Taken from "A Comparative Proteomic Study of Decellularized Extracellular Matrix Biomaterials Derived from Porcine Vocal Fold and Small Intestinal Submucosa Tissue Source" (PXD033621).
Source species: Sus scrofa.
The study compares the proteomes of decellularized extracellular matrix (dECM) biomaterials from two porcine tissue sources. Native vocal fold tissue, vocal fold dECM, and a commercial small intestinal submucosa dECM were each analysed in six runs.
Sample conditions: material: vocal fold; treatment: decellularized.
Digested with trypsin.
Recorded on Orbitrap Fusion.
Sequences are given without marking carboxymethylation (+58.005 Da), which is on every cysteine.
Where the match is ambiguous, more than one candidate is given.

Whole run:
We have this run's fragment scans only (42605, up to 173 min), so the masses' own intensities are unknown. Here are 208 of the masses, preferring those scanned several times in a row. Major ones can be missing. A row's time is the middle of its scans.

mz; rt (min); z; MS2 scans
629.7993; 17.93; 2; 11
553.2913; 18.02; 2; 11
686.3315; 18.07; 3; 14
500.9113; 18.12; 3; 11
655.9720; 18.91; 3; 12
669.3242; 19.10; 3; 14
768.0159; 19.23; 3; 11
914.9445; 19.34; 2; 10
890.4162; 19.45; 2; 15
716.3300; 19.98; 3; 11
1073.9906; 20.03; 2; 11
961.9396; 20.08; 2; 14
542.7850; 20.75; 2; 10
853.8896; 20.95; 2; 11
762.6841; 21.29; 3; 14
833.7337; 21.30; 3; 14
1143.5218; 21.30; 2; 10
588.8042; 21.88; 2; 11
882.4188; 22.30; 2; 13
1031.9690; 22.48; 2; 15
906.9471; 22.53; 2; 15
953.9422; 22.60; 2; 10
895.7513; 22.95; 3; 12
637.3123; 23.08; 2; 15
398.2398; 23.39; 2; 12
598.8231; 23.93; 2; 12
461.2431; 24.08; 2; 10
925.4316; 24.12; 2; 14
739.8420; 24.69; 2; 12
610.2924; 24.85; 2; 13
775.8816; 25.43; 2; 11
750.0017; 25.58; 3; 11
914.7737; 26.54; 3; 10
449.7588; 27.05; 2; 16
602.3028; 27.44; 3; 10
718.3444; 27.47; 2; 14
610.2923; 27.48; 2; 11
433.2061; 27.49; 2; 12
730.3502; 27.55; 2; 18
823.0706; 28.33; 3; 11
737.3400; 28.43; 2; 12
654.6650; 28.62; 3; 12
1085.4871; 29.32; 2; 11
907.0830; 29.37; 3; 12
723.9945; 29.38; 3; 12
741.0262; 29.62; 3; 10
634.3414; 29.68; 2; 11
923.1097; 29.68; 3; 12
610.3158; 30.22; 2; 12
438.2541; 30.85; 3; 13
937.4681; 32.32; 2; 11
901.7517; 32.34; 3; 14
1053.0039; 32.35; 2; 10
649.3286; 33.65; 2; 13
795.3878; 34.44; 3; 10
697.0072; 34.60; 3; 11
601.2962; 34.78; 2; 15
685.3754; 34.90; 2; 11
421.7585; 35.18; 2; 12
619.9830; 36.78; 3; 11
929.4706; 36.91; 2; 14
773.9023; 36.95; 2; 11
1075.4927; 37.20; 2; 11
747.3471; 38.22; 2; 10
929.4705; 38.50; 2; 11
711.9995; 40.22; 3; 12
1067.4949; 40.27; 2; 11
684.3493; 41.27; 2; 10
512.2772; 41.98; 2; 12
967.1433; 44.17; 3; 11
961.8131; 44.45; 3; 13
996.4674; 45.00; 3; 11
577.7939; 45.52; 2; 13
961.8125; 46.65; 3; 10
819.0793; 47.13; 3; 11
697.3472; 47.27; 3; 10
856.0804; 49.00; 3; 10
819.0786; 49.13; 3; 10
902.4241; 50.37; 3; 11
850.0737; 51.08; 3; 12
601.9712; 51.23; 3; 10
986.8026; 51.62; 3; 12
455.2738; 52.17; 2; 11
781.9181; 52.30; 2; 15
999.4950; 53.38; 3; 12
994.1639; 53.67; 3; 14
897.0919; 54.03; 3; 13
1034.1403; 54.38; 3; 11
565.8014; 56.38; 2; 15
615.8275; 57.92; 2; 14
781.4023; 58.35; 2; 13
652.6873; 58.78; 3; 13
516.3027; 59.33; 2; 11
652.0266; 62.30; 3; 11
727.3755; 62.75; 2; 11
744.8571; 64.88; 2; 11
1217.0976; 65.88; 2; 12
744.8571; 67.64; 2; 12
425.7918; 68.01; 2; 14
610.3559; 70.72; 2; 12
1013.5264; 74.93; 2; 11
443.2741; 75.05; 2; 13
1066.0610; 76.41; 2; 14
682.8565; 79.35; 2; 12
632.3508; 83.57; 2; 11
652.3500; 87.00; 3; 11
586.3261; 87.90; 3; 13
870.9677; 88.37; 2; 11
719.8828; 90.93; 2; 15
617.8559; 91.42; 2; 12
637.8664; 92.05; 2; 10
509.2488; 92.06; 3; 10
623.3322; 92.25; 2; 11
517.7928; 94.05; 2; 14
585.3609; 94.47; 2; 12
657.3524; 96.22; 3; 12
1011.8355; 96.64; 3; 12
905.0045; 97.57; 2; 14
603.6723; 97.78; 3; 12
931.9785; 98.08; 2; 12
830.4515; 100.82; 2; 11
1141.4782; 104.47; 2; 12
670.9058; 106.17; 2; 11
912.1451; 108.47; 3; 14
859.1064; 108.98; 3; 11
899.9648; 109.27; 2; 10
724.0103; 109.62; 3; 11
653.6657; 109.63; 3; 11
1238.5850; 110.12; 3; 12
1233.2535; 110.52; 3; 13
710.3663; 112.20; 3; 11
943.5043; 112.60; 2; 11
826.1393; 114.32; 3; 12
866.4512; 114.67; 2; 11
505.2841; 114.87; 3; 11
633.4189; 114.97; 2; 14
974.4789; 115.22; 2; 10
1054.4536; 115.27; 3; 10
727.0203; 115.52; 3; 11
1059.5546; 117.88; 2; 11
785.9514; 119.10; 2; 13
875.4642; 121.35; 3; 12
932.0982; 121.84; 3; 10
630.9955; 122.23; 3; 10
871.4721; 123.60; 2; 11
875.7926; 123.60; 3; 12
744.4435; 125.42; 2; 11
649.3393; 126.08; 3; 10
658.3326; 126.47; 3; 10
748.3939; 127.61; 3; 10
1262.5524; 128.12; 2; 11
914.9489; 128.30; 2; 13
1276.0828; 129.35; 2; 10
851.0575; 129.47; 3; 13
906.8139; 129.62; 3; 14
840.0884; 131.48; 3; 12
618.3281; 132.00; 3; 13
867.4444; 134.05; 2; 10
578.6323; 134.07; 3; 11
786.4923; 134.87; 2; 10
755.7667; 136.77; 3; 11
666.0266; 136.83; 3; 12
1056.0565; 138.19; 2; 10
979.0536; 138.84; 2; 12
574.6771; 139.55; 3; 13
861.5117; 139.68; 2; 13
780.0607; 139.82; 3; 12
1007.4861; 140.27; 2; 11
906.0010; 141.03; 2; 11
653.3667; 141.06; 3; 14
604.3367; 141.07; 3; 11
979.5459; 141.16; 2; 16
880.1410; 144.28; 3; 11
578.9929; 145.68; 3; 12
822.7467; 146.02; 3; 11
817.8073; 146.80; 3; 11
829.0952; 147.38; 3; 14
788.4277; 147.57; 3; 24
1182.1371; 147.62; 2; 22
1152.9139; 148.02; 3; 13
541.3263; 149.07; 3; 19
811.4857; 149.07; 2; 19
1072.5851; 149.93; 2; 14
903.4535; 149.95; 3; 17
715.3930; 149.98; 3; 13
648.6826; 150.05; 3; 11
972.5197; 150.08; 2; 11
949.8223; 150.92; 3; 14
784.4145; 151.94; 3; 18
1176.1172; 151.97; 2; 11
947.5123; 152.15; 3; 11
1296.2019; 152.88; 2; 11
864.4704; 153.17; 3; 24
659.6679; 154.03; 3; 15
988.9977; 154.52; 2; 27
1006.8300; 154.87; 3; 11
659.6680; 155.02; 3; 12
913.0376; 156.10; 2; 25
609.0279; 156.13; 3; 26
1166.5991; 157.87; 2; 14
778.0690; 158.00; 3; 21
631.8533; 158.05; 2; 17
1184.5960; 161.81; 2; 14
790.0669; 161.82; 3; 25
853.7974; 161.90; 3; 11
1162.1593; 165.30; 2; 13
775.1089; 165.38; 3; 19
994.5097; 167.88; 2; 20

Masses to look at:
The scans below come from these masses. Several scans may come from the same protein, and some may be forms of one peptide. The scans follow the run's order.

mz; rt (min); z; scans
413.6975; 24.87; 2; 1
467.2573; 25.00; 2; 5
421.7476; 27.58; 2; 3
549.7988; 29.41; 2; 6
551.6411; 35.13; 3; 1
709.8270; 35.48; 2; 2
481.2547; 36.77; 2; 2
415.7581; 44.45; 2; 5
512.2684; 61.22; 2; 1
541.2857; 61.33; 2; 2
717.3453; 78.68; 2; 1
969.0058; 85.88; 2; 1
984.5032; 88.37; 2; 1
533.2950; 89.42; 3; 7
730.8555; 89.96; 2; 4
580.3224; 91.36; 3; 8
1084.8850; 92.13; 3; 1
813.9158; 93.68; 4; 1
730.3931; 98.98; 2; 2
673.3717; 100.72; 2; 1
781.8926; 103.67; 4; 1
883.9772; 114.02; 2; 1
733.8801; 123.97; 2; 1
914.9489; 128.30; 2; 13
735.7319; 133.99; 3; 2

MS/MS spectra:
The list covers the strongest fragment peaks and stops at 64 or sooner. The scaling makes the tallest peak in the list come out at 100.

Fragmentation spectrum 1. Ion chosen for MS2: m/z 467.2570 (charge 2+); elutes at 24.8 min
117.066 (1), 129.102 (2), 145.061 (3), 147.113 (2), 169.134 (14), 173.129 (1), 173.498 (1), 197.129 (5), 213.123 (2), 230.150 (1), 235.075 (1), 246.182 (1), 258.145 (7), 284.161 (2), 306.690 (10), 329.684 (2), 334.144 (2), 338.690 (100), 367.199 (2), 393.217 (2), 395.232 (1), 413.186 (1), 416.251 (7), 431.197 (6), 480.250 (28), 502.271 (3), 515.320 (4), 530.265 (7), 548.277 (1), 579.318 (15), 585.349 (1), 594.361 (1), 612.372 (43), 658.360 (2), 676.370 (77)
Top hit: SGIPVSM[+15.9949]VK, 0.99
From: BPI fold containing family B member 1 (BPIFB1, A0A8D1KXC5)
Fragment ions:
ion	m/z
y1	147.113
y2	246.182
y3	393.217
y4	480.250
y5	579.318
y6	676.370
y6(2+)	338.690
y7(2+)	395.232
b2	145.061
b3	258.145
y1-H2O	129.102
y4-CH4SO	416.251
y5-CH4SO	515.320
y6-CH4SO	612.372
y6-H2O	658.360
y6-CH4SO(2+)	306.690
y6-H2O(2+)	329.684
a2	117.066
a3	230.150
int. PV-CO	169.134
int. PV	197.129
int. SM[+15.9949]	235.075
int. PVS	284.161
int. VSM[+15.9949]	334.144
int. PVSM[+15.9949]	431.197
int. PVSM[+15.9949]V	530.265

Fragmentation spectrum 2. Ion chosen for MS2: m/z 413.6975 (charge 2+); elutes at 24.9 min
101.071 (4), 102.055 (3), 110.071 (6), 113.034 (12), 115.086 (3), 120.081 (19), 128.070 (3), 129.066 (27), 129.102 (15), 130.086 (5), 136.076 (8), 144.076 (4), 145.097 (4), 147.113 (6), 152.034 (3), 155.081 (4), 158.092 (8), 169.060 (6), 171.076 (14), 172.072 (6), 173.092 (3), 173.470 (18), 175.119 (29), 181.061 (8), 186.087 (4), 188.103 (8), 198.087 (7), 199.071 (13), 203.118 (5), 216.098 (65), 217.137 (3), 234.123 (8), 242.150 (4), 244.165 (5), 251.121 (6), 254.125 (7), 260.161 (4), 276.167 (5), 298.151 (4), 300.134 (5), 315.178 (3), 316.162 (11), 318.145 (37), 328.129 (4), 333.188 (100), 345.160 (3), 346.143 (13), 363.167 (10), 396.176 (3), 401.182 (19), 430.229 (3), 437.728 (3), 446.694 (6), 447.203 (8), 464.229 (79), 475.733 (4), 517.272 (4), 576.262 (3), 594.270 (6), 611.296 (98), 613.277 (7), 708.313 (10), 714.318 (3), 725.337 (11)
Top hit: TNFMGTR, 0.99
From: Carbonyl reductase [NADPH] 1 (CBR1, Q28960)
Fragment ions:
ion	m/z
y1	175.119
y2	276.167
y3	333.188
y4	464.229
y5	611.296
y6	725.337
b2	216.098
b3	363.167
y1-NH3	158.092
y3-H2O	315.178
y3-NH3	316.162
y4-NH3	447.203
y5-NH3	594.270
y6-NH3	708.313
b2-H2O	198.087
b2-NH3	199.071
b3-NH3	346.143
a2	188.103
imm(F)	120.081

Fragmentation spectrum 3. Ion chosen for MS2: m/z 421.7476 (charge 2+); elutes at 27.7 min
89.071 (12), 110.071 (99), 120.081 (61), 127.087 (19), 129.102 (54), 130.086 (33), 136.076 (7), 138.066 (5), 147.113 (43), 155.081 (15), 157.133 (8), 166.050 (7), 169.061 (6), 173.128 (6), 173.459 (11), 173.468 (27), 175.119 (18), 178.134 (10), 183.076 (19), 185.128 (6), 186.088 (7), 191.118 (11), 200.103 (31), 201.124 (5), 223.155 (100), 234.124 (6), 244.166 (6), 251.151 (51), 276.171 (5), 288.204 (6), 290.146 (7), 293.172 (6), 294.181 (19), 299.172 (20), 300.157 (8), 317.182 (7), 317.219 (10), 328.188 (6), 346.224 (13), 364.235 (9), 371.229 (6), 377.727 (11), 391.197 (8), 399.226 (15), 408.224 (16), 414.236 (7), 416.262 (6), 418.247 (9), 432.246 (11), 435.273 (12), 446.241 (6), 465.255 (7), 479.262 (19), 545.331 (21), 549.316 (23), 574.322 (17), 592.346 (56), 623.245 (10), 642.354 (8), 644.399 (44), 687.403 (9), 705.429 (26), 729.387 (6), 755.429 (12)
Top hit: HILANFK, 0.99
From: Translationally-controlled tumor protein (TPT1, P61288)
Fragment ions:
ion	m/z
y1	147.113
y2	294.181
y3	408.224
y4	479.262
y5	592.346
y6	705.429
b2	251.151
b3	364.235
b4	435.273
b5	549.316
y1-H2O	129.102
y1-NH3	130.086
y2-H2O	276.171
y3-NH3	391.197
b3-H2O	346.224
a2	223.155
int. LA-CO	157.133
int. LA	185.128
int. AN	186.088
int. LAN	299.172
int. LANF	446.241
imm(H)	110.071
imm(F)	120.081

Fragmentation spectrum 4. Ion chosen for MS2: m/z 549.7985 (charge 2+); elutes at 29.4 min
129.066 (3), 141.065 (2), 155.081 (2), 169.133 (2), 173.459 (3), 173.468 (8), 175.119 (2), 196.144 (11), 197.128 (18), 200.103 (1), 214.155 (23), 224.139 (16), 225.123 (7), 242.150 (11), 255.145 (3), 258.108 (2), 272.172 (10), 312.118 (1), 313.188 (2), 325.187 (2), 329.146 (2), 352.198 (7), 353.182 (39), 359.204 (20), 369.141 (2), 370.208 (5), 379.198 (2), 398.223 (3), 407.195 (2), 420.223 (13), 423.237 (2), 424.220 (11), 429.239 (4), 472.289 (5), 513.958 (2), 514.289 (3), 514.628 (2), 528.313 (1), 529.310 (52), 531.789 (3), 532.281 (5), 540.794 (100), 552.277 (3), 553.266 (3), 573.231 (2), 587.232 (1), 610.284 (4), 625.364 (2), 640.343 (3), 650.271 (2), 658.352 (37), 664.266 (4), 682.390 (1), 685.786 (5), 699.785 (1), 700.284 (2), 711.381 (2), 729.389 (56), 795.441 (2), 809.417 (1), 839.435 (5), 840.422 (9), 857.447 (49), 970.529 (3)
Top hit: QLQAEGLSPR, 0.99
From: Carbonyl reductase [NADPH] 1 (CBR1, Q28960)
Fragment ions:
ion	m/z
y1	175.119
y2	272.172
y3	359.204
y4	472.289
y5	529.310
y6	658.352
y7	729.389
y8	857.447
y9	970.529
b2	242.150
b3	370.208
y2-NH3	255.145
y6-H2O	640.343
y7-H2O	711.381
y8-H2O	839.435
y8-NH3	840.422
y8-H2O(2+)	420.223
b2-H2O	224.139
b2-NH3	225.123
b3-H2O	352.198
b3-NH3	353.182
b4-H2O	423.237
b4-NH3	424.220
b5-H2O	552.277
b5-NH3	553.266
b6-NH3	610.284
b8-H2O	809.417
a2	214.155
precursor-H2O(2+)	540.794
int. QA	200.103
int. AEG	258.108
int. LQA	313.188
int. QAE	329.146

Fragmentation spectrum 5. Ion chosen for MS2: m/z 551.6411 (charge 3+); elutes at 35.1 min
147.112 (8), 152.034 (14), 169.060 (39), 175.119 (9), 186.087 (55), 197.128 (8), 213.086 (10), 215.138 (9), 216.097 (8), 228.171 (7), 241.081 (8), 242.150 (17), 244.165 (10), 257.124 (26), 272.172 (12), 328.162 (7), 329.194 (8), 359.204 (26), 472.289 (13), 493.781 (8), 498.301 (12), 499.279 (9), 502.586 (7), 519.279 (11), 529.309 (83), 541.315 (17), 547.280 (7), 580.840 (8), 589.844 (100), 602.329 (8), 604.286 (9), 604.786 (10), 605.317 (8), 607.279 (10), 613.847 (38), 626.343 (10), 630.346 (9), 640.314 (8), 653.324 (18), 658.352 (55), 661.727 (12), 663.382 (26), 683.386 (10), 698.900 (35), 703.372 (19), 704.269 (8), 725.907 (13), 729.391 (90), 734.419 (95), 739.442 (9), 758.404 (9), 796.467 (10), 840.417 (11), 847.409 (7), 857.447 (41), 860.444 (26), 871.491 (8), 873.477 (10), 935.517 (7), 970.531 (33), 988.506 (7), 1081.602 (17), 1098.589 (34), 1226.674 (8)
Relative to scan 4, the neutral mass is about 554.32 Da heavier. Recurring here: that scan's y2, y3, y4, y5, y6, y7, y8 and y9. Moved by the same mass: scan 4's b2 to 796.467 (b8 here).
Top hit: GQAAVKQLQAEGLSPR, 0.99
From: Carbonyl reductase [NADPH] 1 (CBR1, Q28960)
Fragment ions:
ion	m/z
y1	175.119
y2	272.172
y3	359.204
y4	472.289
y5	529.309
y6	658.352
y7	729.391
y8	857.447
y9	970.531
y10	1098.589
y11(2+)	613.847
y12(2+)	663.382
y13(2+)	698.900
y14(2+)	734.419
b2	186.087
b3	257.124
b4	328.162
b7	683.386
b8	796.467
y8-NH3	840.417
y14-NH3(2+)	725.907
b2-NH3	169.060
int. VK	228.171
int. QL	242.150
int. KQLQ	498.301

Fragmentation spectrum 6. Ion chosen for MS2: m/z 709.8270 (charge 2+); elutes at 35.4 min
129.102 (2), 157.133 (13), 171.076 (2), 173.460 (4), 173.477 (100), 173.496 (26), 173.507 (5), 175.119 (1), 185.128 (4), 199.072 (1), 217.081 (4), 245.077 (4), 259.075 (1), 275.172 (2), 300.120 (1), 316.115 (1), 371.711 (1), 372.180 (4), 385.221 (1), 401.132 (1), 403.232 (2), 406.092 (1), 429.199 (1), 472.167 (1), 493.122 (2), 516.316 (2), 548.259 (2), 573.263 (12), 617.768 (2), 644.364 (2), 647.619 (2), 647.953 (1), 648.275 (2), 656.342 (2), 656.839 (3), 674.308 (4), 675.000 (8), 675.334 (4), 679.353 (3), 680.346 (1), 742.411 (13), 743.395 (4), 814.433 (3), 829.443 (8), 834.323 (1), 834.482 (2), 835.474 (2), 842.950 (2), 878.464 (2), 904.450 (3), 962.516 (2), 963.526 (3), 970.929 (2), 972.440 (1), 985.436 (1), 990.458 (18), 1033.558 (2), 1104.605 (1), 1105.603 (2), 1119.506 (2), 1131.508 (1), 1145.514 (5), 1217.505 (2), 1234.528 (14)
Top hit: ALN[+0.9840]ECSPELQQK, 0.99
From: Carbonyl reductase [NADPH] 1 (CBR1, Q28960)
Fragment ions:
ion	m/z
y2	275.172
y3	403.232
y4	516.316
y6	742.411
y6(2+)	371.711
y7	829.443
y8	990.458
y9	1119.506
y10	1234.528
y10(2+)	617.768
y11(2+)	674.308
b2	185.128
b4	429.199
y1-H2O	129.102
y3-H2O	385.221
y8-H2O	972.440
y10-NH3	1217.505
a2	157.133
int. N[+0.9840]EC	406.092
int. N[+0.9840]ECS	493.122

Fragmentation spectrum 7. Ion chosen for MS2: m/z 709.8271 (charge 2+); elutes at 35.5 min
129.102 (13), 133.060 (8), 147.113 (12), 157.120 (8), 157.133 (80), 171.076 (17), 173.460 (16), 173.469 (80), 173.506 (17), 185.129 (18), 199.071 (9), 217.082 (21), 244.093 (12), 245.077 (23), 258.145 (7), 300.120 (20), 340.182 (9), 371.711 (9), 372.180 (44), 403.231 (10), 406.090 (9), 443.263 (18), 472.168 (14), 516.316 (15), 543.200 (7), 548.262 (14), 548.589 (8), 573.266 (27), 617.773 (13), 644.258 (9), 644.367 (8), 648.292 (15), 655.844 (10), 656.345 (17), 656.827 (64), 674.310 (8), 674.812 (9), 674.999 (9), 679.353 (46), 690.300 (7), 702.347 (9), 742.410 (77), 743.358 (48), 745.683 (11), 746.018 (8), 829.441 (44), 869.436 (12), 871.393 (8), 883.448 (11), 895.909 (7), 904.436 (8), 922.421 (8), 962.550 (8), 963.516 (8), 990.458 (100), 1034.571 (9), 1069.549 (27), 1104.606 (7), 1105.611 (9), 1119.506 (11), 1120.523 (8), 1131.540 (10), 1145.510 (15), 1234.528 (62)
The same precursor as scan 6 and at about the same time. Recurring here: that scan's y6, y6(2+), y7, y8, y9, y10, y10(2+) and y11(2+).
Top hit: ALN[+0.9840]ECSPELQQK, 0.99
From: Carbonyl reductase [NADPH] 1 (CBR1, Q28960)
Fragment ions:
ion	m/z
y1	147.113
y3	403.231
y4	516.316
y6	742.410
y6(2+)	371.711
y7	829.441
y8	990.458
y9	1119.506
y10	1234.528
y10(2+)	617.773
y11(2+)	674.310
b2	185.129
y1-H2O	129.102
y2-NH3	258.145
a2	157.133
int. N[+0.9840]EC	406.090
y11(2+) iso1	674.812

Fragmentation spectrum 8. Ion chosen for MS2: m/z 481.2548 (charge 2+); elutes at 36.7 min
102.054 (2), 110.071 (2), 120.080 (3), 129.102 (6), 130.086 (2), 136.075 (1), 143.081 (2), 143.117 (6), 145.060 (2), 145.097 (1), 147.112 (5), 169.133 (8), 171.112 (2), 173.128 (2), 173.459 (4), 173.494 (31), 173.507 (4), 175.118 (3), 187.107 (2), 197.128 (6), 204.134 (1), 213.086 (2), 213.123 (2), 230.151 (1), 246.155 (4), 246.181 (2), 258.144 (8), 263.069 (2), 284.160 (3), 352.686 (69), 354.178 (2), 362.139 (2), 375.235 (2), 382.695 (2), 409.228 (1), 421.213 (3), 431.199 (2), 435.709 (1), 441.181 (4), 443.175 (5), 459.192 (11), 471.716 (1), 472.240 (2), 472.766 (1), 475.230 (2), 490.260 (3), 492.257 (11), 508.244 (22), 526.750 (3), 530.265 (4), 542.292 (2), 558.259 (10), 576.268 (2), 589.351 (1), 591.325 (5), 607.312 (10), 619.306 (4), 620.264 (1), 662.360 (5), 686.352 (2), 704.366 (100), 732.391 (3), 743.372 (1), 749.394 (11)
Against scan 1, the neutral mass is about 28.00 Da heavier. Shared peaks include that scan's b2, b3, y1 and y2. Shifted by that mass, divided by the ion's charge: that scan's y4 to 508.244, y5 to 607.312, y6 to 704.366, y6(2+) to 352.686, y7(2+) to 409.228.
Top hit: SGIPVS[+27.9949]M[+15.9949]VK, 0.85
From: BPI fold containing family B member 1 (BPIFB1, A0A8D1KXC5)
Fragment ions:
ion	m/z
y1	147.112
y2	246.181
y4	508.244
y5	607.312
y6	704.366
y6(2+)	352.686
y7(2+)	409.228
b2	145.060
b3	258.144
y1-H2O	129.102
y1-NH3	130.086
y6-H2O	686.352
a3	230.151
int. GI-CO	143.117
int. PV-CO	169.133
int. GI	171.112
int. PV	197.128
int. S[+27.9949]M[+15.9949]	263.069
int. VS[+27.9949]M[+15.9949]	362.139
int. PVS[+27.9949]M[+15.9949]	459.192
int. PVS[+27.9949]M[+15.9949]V	558.259

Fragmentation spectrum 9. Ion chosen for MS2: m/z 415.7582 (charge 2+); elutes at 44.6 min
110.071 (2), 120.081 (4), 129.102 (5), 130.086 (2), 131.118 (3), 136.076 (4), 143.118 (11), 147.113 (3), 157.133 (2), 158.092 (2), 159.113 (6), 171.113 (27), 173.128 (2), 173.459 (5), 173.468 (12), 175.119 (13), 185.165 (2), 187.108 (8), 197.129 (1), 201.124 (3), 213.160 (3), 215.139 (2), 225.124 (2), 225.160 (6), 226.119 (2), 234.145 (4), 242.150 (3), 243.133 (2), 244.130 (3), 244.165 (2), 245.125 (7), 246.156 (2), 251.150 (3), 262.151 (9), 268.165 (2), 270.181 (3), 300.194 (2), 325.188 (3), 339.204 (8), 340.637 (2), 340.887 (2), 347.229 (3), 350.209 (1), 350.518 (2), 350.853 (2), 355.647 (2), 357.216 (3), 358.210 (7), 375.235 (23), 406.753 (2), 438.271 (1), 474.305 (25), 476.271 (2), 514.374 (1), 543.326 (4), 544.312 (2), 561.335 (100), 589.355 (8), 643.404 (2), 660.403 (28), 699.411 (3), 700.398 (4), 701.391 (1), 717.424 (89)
Top hit: IGVSVLSR, 0.99
From: Carbonyl reductase [NADPH] 1 (CBR1, Q28960)
Fragment ions:
ion	m/z
y1	175.119
y2	262.151
y3	375.235
y4	474.305
y5	561.335
y6	660.403
y7	717.424
b2	171.113
b3	270.181
b4	357.216
y1-NH3	158.092
y2-NH3	245.125
y3-NH3	358.210
y5-H2O	543.326
y5-NH3	544.312
y7-H2O	699.411
y7-NH3	700.398
y7-H2O(2+)	350.209
b4-H2O	339.204
b5-H2O	438.271
a2	143.118
precursor-H2O(2+)	406.753
int. VS-CO	159.113
int. LS-CO	173.128
int. VL-CO	185.165
int. VS	187.108
int. LS	201.124
int. VL	213.160
int. GVS-H2O	226.119
int. GVS	244.130
int. SVL	300.194

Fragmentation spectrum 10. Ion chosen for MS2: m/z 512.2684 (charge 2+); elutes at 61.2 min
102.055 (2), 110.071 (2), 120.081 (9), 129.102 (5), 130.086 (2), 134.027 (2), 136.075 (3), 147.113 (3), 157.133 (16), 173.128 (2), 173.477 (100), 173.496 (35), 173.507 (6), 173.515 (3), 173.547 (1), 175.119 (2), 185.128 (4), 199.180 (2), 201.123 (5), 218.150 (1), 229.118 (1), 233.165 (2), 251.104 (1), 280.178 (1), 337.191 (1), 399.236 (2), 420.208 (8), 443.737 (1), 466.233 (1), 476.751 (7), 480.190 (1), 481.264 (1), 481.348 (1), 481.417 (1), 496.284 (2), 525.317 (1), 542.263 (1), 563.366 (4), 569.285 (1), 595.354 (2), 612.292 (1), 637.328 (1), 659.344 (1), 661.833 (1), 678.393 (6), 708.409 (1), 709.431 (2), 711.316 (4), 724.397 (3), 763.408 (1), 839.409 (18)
Top hit: ALCDFLRK, 0.99
From: Carbonyl reductase [NADPH] 1 (CBR1, Q28960)
Fragment ions:
ion	m/z
y1	147.113
y4	563.366
y5	678.393
y6	839.409
y6(2+)	420.208
y7(2+)	476.751
b2	185.128
y1-H2O	129.102
y1-NH3	130.086
a2	157.133
imm(F)	120.081

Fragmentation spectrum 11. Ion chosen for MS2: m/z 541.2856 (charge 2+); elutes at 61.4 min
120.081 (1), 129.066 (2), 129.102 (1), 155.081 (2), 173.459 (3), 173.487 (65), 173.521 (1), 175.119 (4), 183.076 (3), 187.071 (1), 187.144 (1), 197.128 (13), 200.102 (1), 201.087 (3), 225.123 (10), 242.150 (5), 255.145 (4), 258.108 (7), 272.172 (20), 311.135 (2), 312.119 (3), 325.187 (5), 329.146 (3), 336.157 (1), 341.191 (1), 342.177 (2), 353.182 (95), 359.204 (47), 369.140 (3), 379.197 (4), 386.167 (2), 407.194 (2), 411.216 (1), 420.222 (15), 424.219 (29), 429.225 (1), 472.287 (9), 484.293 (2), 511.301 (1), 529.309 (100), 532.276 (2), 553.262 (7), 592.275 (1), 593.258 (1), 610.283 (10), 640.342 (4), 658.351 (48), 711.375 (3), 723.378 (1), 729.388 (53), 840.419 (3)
Relative to scan 4, the neutral mass is about 17.03 Da lighter. Recurring here: that scan's y1, y2, y3, y4, y5, y6 and y7. Moved by the same mass: that scan's b2 to 225.123, b3 to 353.182.
Top hit: [-17.0265]-QLQAEGLSPR, 0.99
From: Carbonyl reductase [NADPH] 1 (CBR1, Q28960)
Fragment ions:
ion	m/z
y1	175.119
y2	272.172
y3	359.204
y4	472.287
y5	529.309
y6	658.351
y7	729.388
y8(2+)	429.225
b2	225.123
b3	353.182
b4	424.219
b5	553.262
b6	610.283
y2-NH3	255.145
y3-H2O	341.191
y3-NH3	342.177
y5-H2O	511.301
y6-H2O	640.342
y7-H2O	711.375
y8-NH3	840.419
y8-H2O(2+)	420.222
b3-NH3	336.157
b4-NH3	407.194
b6-H2O	592.275
b6-NH3	593.258
a2	197.128
a3	325.187
precursor-H2O(2+)	532.276
int. AE-H2O	183.076
int. EG	187.071
int. QA	200.102
int. AE	201.087
int. LQ	242.150
int. AEG	258.108
int. QAE-H2O	311.135
int. QAE	329.146
int. QAEG	386.167

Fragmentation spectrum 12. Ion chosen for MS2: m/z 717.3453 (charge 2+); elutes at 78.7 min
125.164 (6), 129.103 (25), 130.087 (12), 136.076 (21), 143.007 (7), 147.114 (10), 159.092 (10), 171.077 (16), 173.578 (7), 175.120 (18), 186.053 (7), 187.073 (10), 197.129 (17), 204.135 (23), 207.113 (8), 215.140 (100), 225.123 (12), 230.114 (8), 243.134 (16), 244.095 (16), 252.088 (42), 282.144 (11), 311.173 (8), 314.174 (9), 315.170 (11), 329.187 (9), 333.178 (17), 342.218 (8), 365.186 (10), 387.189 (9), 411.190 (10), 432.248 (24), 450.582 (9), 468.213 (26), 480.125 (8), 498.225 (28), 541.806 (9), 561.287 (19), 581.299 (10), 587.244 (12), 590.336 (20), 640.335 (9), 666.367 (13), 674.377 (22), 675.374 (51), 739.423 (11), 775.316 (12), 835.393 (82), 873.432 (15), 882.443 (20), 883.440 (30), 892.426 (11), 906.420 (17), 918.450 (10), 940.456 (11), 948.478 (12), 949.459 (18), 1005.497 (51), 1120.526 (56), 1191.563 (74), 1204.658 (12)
Top hit: EIADGLCLEVEGK, 0.99
From: Translationally-controlled tumor protein (TPT1, P61288)
Fragment ions:
ion	m/z
y1	147.114
y2	204.135
y3	333.178
y4	432.248
y5	561.287
y6	674.377
y7	835.393
y8	948.478
y9	1005.497
y10	1120.526
y11	1191.563
b2	243.134
b3	314.174
y1-H2O	129.103
y1-NH3	130.087
y3-H2O	315.170
b2-H2O	225.123
b4-H2O	411.190
b5-H2O	468.213
b6-H2O	581.299
a2	215.140
int. AD	187.073
int. ADG	244.095

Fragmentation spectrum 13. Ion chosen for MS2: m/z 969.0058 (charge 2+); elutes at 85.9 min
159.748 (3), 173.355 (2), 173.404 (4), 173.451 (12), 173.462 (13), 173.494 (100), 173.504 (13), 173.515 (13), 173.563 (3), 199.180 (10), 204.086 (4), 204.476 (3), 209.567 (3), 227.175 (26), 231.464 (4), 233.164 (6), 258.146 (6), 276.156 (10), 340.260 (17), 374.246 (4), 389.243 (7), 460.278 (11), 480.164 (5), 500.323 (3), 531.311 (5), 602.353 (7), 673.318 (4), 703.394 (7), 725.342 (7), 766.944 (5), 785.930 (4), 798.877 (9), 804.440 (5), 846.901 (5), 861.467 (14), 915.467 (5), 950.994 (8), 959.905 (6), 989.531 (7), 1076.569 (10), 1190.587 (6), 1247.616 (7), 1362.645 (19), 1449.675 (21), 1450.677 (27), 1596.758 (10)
Top hit: LLLFSDGNSQGTTAAAIEK at M+1, 0.90
From: Collagen alpha-1(VI) chain (A0A480QX91)
Fragment ions:
ion	m/z
y2	276.156
y3	389.243
y4	460.278
y5	531.311
y6	602.353
y7	703.394
y8	804.440
y9	861.467
y10	989.531
y11	1076.569
y12	1190.587
y13	1247.616
y14	1362.645
y15	1449.675
y15(2+)	725.342
y16	1596.758
y16(2+)	798.877
b2	227.175
b3	340.260
y2-H2O	258.146
y14-NH3(2+)	673.318
y17-NH3(2+)	846.901
a2	199.180
int. LLF	374.246
y15 iso1	1450.677

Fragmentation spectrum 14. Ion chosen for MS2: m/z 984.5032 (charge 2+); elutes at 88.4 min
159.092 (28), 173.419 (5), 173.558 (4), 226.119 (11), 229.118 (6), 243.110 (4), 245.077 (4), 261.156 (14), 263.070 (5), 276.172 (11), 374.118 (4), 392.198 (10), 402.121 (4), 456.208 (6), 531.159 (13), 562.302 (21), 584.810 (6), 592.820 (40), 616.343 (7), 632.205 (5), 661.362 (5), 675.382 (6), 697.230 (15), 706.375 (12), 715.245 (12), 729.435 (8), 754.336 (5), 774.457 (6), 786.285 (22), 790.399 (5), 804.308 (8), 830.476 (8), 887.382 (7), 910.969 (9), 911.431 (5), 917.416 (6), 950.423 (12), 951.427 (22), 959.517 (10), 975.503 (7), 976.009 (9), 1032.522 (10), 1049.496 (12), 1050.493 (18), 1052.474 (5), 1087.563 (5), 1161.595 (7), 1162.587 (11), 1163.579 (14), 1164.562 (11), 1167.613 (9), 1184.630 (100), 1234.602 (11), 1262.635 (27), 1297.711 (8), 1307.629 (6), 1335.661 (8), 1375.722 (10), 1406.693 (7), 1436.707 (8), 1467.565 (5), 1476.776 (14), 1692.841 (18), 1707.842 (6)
Top hit: FKSETITEEELVGLMNK, 0.99
From: Carbonyl reductase [NADPH] 1 (CBR1, Q28960)
Fragment ions:
ion	m/z
y2	261.156
y3	392.198
y5	562.302
y6	661.362
y7	774.457
y9	1032.522
y10	1161.595
y11	1262.635
y12	1375.722
y13	1476.776
y15	1692.841
y16(2+)	910.969
b2	276.172
b6	706.375
b11	1307.629
b12	1406.693
b15	1707.842
b7-NH3	790.399
precursor-H2O(2+)	975.503
precursor-NH3(2+)	976.009

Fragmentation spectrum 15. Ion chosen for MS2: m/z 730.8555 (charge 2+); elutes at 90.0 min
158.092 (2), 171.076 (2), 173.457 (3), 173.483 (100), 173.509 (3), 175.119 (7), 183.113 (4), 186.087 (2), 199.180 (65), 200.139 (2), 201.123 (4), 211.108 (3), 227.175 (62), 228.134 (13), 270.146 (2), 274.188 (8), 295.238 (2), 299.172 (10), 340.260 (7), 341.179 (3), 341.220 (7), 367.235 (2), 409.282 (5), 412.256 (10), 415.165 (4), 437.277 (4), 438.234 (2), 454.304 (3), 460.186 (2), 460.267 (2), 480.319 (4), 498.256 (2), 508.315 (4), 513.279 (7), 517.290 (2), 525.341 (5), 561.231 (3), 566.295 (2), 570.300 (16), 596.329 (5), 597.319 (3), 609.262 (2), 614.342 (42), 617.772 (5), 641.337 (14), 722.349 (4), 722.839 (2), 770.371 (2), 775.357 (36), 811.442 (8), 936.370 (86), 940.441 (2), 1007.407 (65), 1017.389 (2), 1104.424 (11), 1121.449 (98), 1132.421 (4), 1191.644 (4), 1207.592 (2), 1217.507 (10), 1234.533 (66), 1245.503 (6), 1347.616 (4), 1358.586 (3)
Top hit: ILLNACCPGWVR, 0.99
From: Carbonyl reductase [NADPH] 1 (CBR1, Q28960)
Fragment ions:
ion	m/z
y1	175.119
y2	274.188
y3	460.267
y4	517.290
y5	614.342
y6	775.357
y7	936.370
y8	1007.407
y9	1121.449
y9(2+)	561.231
y10	1234.533
y10(2+)	617.772
y11	1347.616
b2	227.175
b3	340.260
b4	454.304
b5	525.341
y1-NH3	158.092
y5-NH3	597.319
y9-NH3	1104.424
y10-NH3	1217.507
y10-NH3(2+)	609.262
b4-NH3	437.277
b5-NH3	508.315
a2	199.180
precursor-NH3(2+)	722.349
int. NA	186.087
int. LN-CO	200.139
int. LN	228.134
int. LNA	299.172
int. LLN	341.220
int. LLNA	412.256
int. LNAC	460.186

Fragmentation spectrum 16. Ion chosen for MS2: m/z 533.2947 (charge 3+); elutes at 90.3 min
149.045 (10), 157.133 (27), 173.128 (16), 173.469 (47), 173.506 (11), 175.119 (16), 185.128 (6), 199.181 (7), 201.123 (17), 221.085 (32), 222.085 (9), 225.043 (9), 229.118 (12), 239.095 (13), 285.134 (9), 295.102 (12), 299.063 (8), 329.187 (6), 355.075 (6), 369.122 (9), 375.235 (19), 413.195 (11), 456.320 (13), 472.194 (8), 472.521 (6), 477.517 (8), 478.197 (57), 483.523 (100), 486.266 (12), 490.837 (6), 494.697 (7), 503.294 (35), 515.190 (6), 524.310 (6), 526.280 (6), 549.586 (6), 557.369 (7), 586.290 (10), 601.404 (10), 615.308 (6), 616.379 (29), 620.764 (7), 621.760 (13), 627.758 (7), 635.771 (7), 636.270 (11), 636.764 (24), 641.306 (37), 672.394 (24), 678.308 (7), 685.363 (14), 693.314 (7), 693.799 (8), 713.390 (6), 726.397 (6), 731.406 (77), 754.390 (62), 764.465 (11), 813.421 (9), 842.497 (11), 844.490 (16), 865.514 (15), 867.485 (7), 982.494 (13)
Top hit: FHQLDIIDLQSIR, 0.99
From: Carbonyl reductase [NADPH] 1 (CBR1, Q28960)
Fragment ions:
ion	m/z
y1	175.119
y3	375.235
y4	503.294
y5	616.379
y6	731.406
y7	844.490
b2	285.134
b3	413.195
b4	526.280
b5	641.306
b6	754.390
b8	982.494
y4-NH3	486.266
y6-H2O	713.390
a6	726.397

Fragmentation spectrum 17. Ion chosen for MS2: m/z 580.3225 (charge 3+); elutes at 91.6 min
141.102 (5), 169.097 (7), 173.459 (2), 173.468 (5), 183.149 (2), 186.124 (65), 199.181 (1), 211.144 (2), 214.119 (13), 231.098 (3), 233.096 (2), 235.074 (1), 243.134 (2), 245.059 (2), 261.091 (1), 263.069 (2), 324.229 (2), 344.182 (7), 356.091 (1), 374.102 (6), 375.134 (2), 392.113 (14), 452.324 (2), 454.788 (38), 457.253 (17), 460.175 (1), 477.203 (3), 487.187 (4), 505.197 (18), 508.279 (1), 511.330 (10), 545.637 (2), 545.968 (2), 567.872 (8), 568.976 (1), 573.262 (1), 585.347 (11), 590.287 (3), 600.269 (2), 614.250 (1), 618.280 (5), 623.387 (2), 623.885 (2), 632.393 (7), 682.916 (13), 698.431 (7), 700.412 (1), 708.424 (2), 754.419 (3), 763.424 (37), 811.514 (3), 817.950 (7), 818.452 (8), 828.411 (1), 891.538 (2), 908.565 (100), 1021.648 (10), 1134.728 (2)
Top hit: NVCTELLPLIKPQGR, 0.99
From: Carbonyl reductase [NADPH] 1 (CBR1, Q28960)
Fragment ions:
ion	m/z
y4	457.253
y5	585.347
y6	698.431
y7	811.514
y8	908.565
y8(2+)	454.788
y9	1021.648
y9(2+)	511.330
y10	1134.728
y10(2+)	567.872
y11(2+)	632.393
y12(2+)	682.916
y13(2+)	763.424
b2	214.119
b3	375.134
b13(2+)	754.419
y8-NH3	891.538
y11-H2O(2+)	623.387
y11-NH3(2+)	623.885
a2	186.124
int. LP-CO	183.149
int. LP	211.144
int. TE	231.098
int. VC-CO	233.096
int. CT-CO	235.074
int. EL	243.134
int. CT-H2O	245.059
int. VC	261.091
int. CT	263.069
int. LLP	324.229
int. TEL	344.182
int. CTE-H2O	374.102
int. CTE	392.113
int. PLIK	452.324
int. CTEL	505.197

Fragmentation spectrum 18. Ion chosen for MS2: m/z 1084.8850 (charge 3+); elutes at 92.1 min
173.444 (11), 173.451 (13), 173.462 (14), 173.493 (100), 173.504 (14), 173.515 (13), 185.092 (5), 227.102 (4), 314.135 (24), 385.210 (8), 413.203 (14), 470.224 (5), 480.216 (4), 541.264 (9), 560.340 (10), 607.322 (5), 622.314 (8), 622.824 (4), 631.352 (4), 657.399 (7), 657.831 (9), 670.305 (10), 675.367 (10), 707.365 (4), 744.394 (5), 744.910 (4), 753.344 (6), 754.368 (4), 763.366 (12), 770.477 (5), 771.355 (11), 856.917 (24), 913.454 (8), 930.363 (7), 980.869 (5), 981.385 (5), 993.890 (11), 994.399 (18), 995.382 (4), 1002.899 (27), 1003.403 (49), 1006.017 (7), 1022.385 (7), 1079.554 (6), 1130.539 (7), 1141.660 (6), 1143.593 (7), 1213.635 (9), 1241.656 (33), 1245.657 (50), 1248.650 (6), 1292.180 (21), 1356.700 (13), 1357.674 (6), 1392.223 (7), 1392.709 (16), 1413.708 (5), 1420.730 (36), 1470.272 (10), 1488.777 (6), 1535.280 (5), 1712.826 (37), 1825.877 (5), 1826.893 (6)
Top hit: SPEVGAETPVYLALLPSDAEGPHGQFVTDKK, 0.90
From: Carbonyl reductase [NADPH] 1 (CBR1, Q28960)
Fragment ions:
ion	m/z
y11	1213.635
y11(2+)	607.322
y13	1413.708
y13(2+)	707.365
y16	1712.826
y16(2+)	856.917
y17(2+)	913.454
y21(2+)	1143.593
y23(2+)	1241.656
y24(2+)	1292.180
y25(2+)	1356.700
y26(2+)	1392.223
y27(2+)	1420.730
y28(2+)	1470.272
b2	185.092
b3	314.135
b4	413.203
b5	470.224
b6	541.264
b7	670.305
b8	771.355
b11	1130.539
b8-H2O	753.344
a4	385.210
int. PVYLAL	657.399

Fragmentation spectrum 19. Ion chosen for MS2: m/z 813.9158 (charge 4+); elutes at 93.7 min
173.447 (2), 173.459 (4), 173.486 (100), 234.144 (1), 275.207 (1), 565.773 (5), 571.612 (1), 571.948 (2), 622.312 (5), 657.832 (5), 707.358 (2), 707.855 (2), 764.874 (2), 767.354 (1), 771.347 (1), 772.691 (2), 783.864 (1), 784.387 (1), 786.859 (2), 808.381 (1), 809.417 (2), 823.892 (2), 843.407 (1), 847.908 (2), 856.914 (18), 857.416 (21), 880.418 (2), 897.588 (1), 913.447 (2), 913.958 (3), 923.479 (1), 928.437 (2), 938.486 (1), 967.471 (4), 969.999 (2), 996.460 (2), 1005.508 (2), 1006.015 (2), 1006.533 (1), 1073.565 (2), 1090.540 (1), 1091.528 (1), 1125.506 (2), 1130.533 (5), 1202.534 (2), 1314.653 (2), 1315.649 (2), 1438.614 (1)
Same neutral mass as scan 18, at another charge, but 2 min later. The peaks in common include scan 18's b8, b11, y13(2+), y16(2+) and y17(2+).
Top hit: SPEVGAETPVYLALLPSDAEGPHGQFVTDKK, 0.90
From: Carbonyl reductase [NADPH] 1 (CBR1, Q28960)
Fragment ions:
ion	m/z
y2	275.207
y13(2+)	707.358
y14(2+)	764.874
y15(2+)	808.381
y16(2+)	856.914
y16(3+)	571.612
y17(2+)	913.447
y18(2+)	969.999
y19(2+)	1005.508
b8	771.347
b10	967.471
b11	1130.533
b13	1314.653
y16-H2O(2+)	847.908
precursor-H2O(4+)	809.417
y16(3+) iso1	571.948
y13(2+) iso1	707.855
y16(2+) iso1	857.416
y19(2+) iso1	1006.015
b13 iso1	1315.649

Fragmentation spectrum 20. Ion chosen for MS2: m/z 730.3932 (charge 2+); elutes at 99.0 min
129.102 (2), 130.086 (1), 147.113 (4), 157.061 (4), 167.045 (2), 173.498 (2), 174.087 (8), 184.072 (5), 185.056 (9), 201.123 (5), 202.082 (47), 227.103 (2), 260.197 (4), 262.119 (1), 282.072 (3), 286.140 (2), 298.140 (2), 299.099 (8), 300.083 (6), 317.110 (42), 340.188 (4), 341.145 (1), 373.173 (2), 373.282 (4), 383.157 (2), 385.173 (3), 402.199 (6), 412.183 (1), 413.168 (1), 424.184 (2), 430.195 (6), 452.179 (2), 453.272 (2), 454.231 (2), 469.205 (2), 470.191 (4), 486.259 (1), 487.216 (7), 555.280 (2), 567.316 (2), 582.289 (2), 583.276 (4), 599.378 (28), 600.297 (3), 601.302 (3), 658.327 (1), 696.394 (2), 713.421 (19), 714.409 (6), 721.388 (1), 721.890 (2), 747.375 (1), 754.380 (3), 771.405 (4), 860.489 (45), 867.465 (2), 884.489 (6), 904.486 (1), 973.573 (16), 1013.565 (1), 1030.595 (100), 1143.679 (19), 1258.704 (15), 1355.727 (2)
Top hit: NSDIGLFNPELLK, 0.99
From: BPI fold containing family B member 1 (BPIFB1, A0A8D1KXC5)
Fragment ions:
ion	m/z
y1	147.113
y2	260.197
y3	373.282
y5	599.378
y6	713.421
y7	860.489
y8	973.573
y9	1030.595
y10	1143.679
y11	1258.704
b2	202.082
b3	317.110
b4	430.195
b5	487.216
b6	600.297
b7	747.375
y1-H2O	129.102
y1-NH3	130.086
y6-NH3	696.394
y9-NH3	1013.565
b2-H2O	184.072
b2-NH3	185.056
b3-H2O	299.099
b3-NH3	300.083
b4-H2O	412.183
b4-NH3	413.168
b5-H2O	469.205
b5-NH3	470.191
b6-H2O	582.289
b6-NH3	583.276
a2	174.087
a4	402.199
precursor-H2O(2+)	721.388
int. PE	227.103
int. FN	262.119
int. DIG	286.140
int. PEL	340.188
int. NPE	341.145
int. SDIG	373.173
int. PELL	453.272
int. NPEL	454.231
precursor-H2O(2+) iso1	721.890

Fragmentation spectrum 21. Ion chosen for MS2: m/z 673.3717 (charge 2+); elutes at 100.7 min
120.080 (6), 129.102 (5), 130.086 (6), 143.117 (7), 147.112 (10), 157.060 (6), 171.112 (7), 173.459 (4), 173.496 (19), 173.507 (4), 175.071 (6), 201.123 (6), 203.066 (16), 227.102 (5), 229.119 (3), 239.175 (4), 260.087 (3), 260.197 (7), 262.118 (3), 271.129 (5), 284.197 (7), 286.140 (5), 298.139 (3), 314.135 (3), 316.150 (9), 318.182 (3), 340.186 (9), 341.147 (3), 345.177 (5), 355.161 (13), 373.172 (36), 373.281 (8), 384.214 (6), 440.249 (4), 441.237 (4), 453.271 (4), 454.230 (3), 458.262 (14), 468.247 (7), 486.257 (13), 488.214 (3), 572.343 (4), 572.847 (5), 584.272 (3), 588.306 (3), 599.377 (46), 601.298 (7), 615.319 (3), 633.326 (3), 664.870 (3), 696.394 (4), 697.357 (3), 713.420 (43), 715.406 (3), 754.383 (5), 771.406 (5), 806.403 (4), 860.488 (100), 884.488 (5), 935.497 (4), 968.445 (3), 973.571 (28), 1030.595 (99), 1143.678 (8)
Against scan 20, the neutral mass is about 114.04 Da lighter. Recurring here: scan 20's y2, y3, y5, y6, y7, y8, y9 and y10. Moved by the same mass: scan 20's b3 to 203.066 (b2 here), b4 to 316.150 (b3 here), b5 to 373.172 (b4 here), b6 to 486.257 (b5 here), b7 to 633.326 (b6 here).
Top hit: SDIGLFNPELLK, 0.99
From: BPI fold containing family B member 1 (BPIFB1, A0A8D1KXC5)
Fragment ions:
ion	m/z
y1	147.112
y2	260.197
y3	373.281
y5	599.377
y6	713.420
y7	860.488
y8	973.571
y9	1030.595
y10	1143.678
y10(2+)	572.343
b2	203.066
b3	316.150
b4	373.172
b5	486.257
b6	633.326
y1-H2O	129.102
y1-NH3	130.086
y6-NH3	696.394
b3-H2O	298.139
b4-H2O	355.161
b5-H2O	468.247
b6-H2O	615.319
a2	175.071
a4	345.177
a5	458.262
int. IG-CO	143.117
int. IG	171.112
int. DI-CO	201.123
int. PE	227.102
int. DI	229.119
int. FN	262.118
int. IGL	284.197
int. DIG	286.140
int. GLF	318.182
int. PEL	340.186
int. NPE	341.147
int. PELL	453.271
int. NPEL	454.230
int. FNPE	488.214
imm(F)	120.080
y10(2+) iso1	572.847

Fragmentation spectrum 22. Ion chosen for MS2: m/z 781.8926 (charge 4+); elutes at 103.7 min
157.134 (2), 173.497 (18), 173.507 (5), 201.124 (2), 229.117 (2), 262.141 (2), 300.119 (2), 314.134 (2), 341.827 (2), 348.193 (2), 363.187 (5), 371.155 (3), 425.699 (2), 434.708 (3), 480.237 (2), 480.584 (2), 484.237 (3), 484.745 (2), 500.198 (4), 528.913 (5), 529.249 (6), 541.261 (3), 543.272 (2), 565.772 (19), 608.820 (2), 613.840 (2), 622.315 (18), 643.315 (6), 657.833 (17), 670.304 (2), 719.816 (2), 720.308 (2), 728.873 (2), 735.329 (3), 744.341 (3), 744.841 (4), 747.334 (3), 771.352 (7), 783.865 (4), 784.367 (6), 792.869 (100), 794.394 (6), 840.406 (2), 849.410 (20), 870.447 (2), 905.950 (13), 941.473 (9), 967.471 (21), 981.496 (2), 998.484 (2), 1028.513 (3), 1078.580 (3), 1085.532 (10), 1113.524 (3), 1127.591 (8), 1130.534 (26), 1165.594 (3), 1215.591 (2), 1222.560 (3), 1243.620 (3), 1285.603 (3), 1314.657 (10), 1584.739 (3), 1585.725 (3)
Compared with scan 18, the neutral mass is about 128.09 Da lighter. Recurring here: that scan's b3, b6, b7, b8 and b11. Moved by the same mass, divided by the ion's charge: scan 18's y11 to 1085.532 (y10 here), y11(2+) to 543.272 (y10(2+) here), y13 to 1285.603 (y12 here), y13(2+) to 643.315 (y12(2+) here), y16 to 1584.739 (y15 here).
Top hit: SPEVGAETPVYLALLPSDAEGPHGQFVTDK, 0.98
From: Carbonyl reductase [NADPH] 1 (CBR1, Q28960)
Fragment ions:
ion	m/z
y2	262.141
y3	363.187
y9	1028.513
y10	1085.532
y10(2+)	543.272
y12	1285.603
y12(2+)	643.315
y14(2+)	744.341
y15	1584.739
y15(2+)	792.869
y15(3+)	528.913
y16(2+)	849.410
y17(2+)	905.950
y18(2+)	941.473
b3	314.134
b6	541.261
b7	670.304
b8	771.352
b10	967.471
b11	1130.534
b12	1243.620
b13	1314.657
y14-H2O(2+)	735.329
y15-H2O(2+)	783.865
y16-H2O(2+)	840.406
int. VT	201.124
int. EV	229.117
int. PSD	300.119
int. YLA	348.193
int. PSDA	371.155
int. PSDAE	500.198
y15(3+) iso1	529.249
y14(2+) iso1	744.841
y15-H2O(2+) iso1	784.367

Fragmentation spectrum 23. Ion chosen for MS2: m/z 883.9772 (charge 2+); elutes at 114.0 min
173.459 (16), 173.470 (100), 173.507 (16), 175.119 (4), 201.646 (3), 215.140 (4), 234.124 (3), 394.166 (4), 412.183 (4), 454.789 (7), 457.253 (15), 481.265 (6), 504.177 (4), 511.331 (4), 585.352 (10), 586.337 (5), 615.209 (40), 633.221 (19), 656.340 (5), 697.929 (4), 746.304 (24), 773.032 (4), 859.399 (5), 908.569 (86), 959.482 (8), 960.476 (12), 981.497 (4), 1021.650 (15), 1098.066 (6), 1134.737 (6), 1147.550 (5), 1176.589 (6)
Against scan 17, this peptide measures about 27.99 Da heavier. The peaks in common include that scan's y4, y5, y8, y8(2+), y9, y9(2+) and y10.
Top hit: [+27.9949]-NVCTELLPLIKPQGR, 0.90
From: Carbonyl reductase [NADPH] 1 (CBR1, Q28960)
Fragment ions:
ion	m/z
y1	175.119
y4	457.253
y5	585.352
y8	908.569
y8(2+)	454.789
y9	1021.650
y9(2+)	511.331
y10	1134.737
b4	504.177
b5	633.221
b6	746.304
b5-H2O	615.209

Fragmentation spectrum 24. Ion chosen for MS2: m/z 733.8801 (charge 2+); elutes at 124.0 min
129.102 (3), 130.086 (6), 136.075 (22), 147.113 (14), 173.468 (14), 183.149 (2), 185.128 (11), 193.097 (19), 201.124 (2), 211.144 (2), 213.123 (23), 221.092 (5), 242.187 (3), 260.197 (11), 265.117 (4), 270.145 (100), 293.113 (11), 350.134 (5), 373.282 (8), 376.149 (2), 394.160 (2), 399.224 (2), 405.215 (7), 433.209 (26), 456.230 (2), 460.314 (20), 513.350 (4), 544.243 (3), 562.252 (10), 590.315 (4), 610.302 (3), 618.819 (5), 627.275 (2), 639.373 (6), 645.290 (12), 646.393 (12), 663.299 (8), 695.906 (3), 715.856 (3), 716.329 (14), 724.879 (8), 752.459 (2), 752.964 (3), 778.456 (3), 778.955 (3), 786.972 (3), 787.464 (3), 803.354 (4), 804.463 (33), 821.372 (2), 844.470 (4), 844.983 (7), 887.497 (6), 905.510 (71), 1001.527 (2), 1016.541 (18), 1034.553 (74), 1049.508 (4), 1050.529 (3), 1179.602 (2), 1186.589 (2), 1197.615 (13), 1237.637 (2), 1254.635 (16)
Top hit: [+27.9949]-ALGYETASWSLIK, 0.90
From: BPI fold containing family B member 1 (BPIFB1, A0A8D1KXC5)
Fragment ions:
ion	m/z
y1	147.113
y2	260.197
y3	373.282
y4	460.314
y5	646.393
y7	804.463
y8	905.510
y9	1034.553
y10	1197.615
y11	1254.635
b2	213.123
b3	270.145
b4	433.209
b5	562.252
b6	663.299
b8	821.372
y1-H2O	129.102
y1-NH3	130.086
y2-H2O	242.187
y8-H2O	887.497
y9-H2O	1016.541
y10-H2O	1179.602
y11-H2O(2+)	618.819
b5-H2O	544.243
b6-H2O	645.290
b7-H2O	716.329
b8-H2O	803.354
a2	185.128
a4	405.215
precursor-H2O(2+)	724.879
int. GY-CO	193.097
int. SL	201.124
int. GY	221.092
int. YE-CO	265.117
int. YE	293.113
int. GYE	350.134
int. YET-H2O	376.149
int. YET	394.160
imm(Y)	136.075

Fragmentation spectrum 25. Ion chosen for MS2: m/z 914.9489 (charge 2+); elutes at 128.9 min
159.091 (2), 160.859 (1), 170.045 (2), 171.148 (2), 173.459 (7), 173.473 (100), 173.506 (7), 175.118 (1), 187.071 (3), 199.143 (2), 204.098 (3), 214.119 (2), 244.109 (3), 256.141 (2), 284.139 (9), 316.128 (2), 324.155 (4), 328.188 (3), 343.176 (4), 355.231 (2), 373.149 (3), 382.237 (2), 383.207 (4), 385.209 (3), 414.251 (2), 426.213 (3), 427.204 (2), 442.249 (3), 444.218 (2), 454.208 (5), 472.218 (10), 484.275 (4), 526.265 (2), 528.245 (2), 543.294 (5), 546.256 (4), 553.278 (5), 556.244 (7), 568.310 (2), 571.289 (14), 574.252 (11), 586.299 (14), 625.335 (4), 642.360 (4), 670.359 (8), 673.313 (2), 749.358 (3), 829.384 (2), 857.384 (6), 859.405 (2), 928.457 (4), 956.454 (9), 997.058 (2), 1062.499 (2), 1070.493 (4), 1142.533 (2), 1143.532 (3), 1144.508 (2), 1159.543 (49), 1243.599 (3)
Top hit: VVEWGVPPESYPWVNA, 0.98
From: Carbonyl reductase [NADPH] 1 (CBR1, Q28960)
Fragment ions:
ion	m/z
y2	204.098
y5	586.299
y6	749.358
y9	1062.499
y10	1159.543
b2	199.143
b3	328.188
b5	571.289
b6	670.359
b11	1243.599
y2-NH3	187.071
y4-NH3	472.218
y10-NH3	1142.533
b5-H2O	553.278
a2	171.148
a5	543.294
a6	642.360
int. PPE	324.155
int. WGV	343.176
int. EWG	373.149
int. PWV	383.207
int. PPESY	574.252
imm(W)	159.091
y10-NH3 iso1	1143.532

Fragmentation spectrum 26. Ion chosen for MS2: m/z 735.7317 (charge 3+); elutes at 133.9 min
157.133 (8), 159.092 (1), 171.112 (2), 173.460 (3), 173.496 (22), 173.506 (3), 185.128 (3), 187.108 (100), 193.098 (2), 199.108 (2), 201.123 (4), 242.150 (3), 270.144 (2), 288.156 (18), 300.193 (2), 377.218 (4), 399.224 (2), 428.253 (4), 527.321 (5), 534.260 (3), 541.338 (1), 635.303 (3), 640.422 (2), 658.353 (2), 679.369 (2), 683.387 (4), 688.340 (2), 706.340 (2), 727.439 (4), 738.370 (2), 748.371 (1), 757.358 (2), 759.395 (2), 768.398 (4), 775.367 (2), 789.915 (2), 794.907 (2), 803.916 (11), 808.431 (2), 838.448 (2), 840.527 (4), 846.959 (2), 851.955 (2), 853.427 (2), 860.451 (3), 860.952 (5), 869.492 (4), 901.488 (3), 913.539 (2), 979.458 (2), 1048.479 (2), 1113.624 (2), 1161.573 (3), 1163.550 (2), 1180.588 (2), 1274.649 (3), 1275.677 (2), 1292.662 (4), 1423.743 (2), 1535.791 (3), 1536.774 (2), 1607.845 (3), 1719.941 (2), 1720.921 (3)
Top hit: ALGYETASWSLIKDALVVTPA, 0.99
From: BPI fold containing family B member 1 (BPIFB1, A0A8D1KXC5)
Fragment ions:
ion	m/z
y2	187.108
y3	288.156
y9	913.539
b2	185.128
b3	242.150
b5	534.260
b6	635.303
b7	706.340
b9	979.458
b12	1292.662
b14	1535.791
b14(2+)	768.398
b15(2+)	803.916
b16(2+)	860.451
y3-H2O	270.144
b7-H2O	688.340
b8-H2O	775.367
b10-H2O	1048.479
b11-H2O	1161.573
b12-H2O	1274.649
b14-H2O(2+)	759.395
b15-H2O(2+)	794.907
b16-NH3(2+)	851.955
b17-NH3(2+)	901.488
a2	157.133
int. LG	171.112
int. TP	199.108
int. SL	201.123
int. VVT	300.193
int. DALV	399.224
int. IKDA	428.253
imm(W)	159.092
b16(2+) iso1	860.952

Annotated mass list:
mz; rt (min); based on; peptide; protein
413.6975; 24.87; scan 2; TNFMGTR; CBR1
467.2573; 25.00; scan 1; SGIPVSM[+15.9949]VK; BPIFB1
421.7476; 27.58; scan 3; HILANFK; TPT1
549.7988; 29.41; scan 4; QLQAEGLSPR; CBR1
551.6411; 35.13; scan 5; GQAAVKQLQAEGLSPR; CBR1
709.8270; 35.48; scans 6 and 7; ALN[+0.9840]ECSPELQQK; CBR1
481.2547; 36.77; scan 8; SGIPVS[+27.9949]M[+15.9949]VK; BPIFB1
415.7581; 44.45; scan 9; IGVSVLSR; CBR1
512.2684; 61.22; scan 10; ALCDFLRK; CBR1
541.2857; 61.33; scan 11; [-17.0265]-QLQAEGLSPR; CBR1
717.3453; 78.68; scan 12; EIADGLCLEVEGK; TPT1
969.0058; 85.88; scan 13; LLLFSDGNSQGTTAAAIEK at M+1; Collagen alpha-1(VI) chain (A0A480QX91)
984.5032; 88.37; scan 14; FKSETITEEELVGLMNK; CBR1
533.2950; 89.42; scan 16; FHQLDIIDLQSIR; CBR1
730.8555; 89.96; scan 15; ILLNACCPGWVR; CBR1
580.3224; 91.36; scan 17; NVCTELLPLIKPQGR; CBR1
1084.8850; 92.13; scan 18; SPEVGAETPVYLALLPSDAEGPHGQFVTDKK; CBR1
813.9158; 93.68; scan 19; SPEVGAETPVYLALLPSDAEGPHGQFVTDKK; CBR1
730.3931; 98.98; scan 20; NSDIGLFNPELLK; BPIFB1
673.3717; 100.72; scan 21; SDIGLFNPELLK; BPIFB1
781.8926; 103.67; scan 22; SPEVGAETPVYLALLPSDAEGPHGQFVTDK; CBR1
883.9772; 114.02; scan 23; [+27.9949]-NVCTELLPLIKPQGR; CBR1
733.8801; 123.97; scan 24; [+27.9949]-ALGYETASWSLIK; BPIFB1
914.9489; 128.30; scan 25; VVEWGVPPESYPWVNA; CBR1
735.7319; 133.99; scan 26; ALGYETASWSLIKDALVVTPA; BPIFB1

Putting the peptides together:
- Scans 1, 8, 20, 21, 24 and 26: 5 peptides of BPI fold containing family B member 1 (BPIFB1, A0A8D1KXC5). These scans cover residues 408-420 and 441-470 of its 472 residues.
- Scans 2, 4, 5, 6, 7, 9, 10, 11, 14, 15, 16, 17, 18, 19, 22, 23 and 25: 13 peptides of Carbonyl reductase [NADPH] 1 (CBR1, Q28960). These scans cover residues 43-79, 113-134, 146-174, 199-206, 221-232 and 243-289 of its 289 residues.
- Scans 3 and 12: 2 peptides of Translationally-controlled tumor protein (TPT1, P61288). These scans cover residues 22-34 and 124-130 of its 172 residues.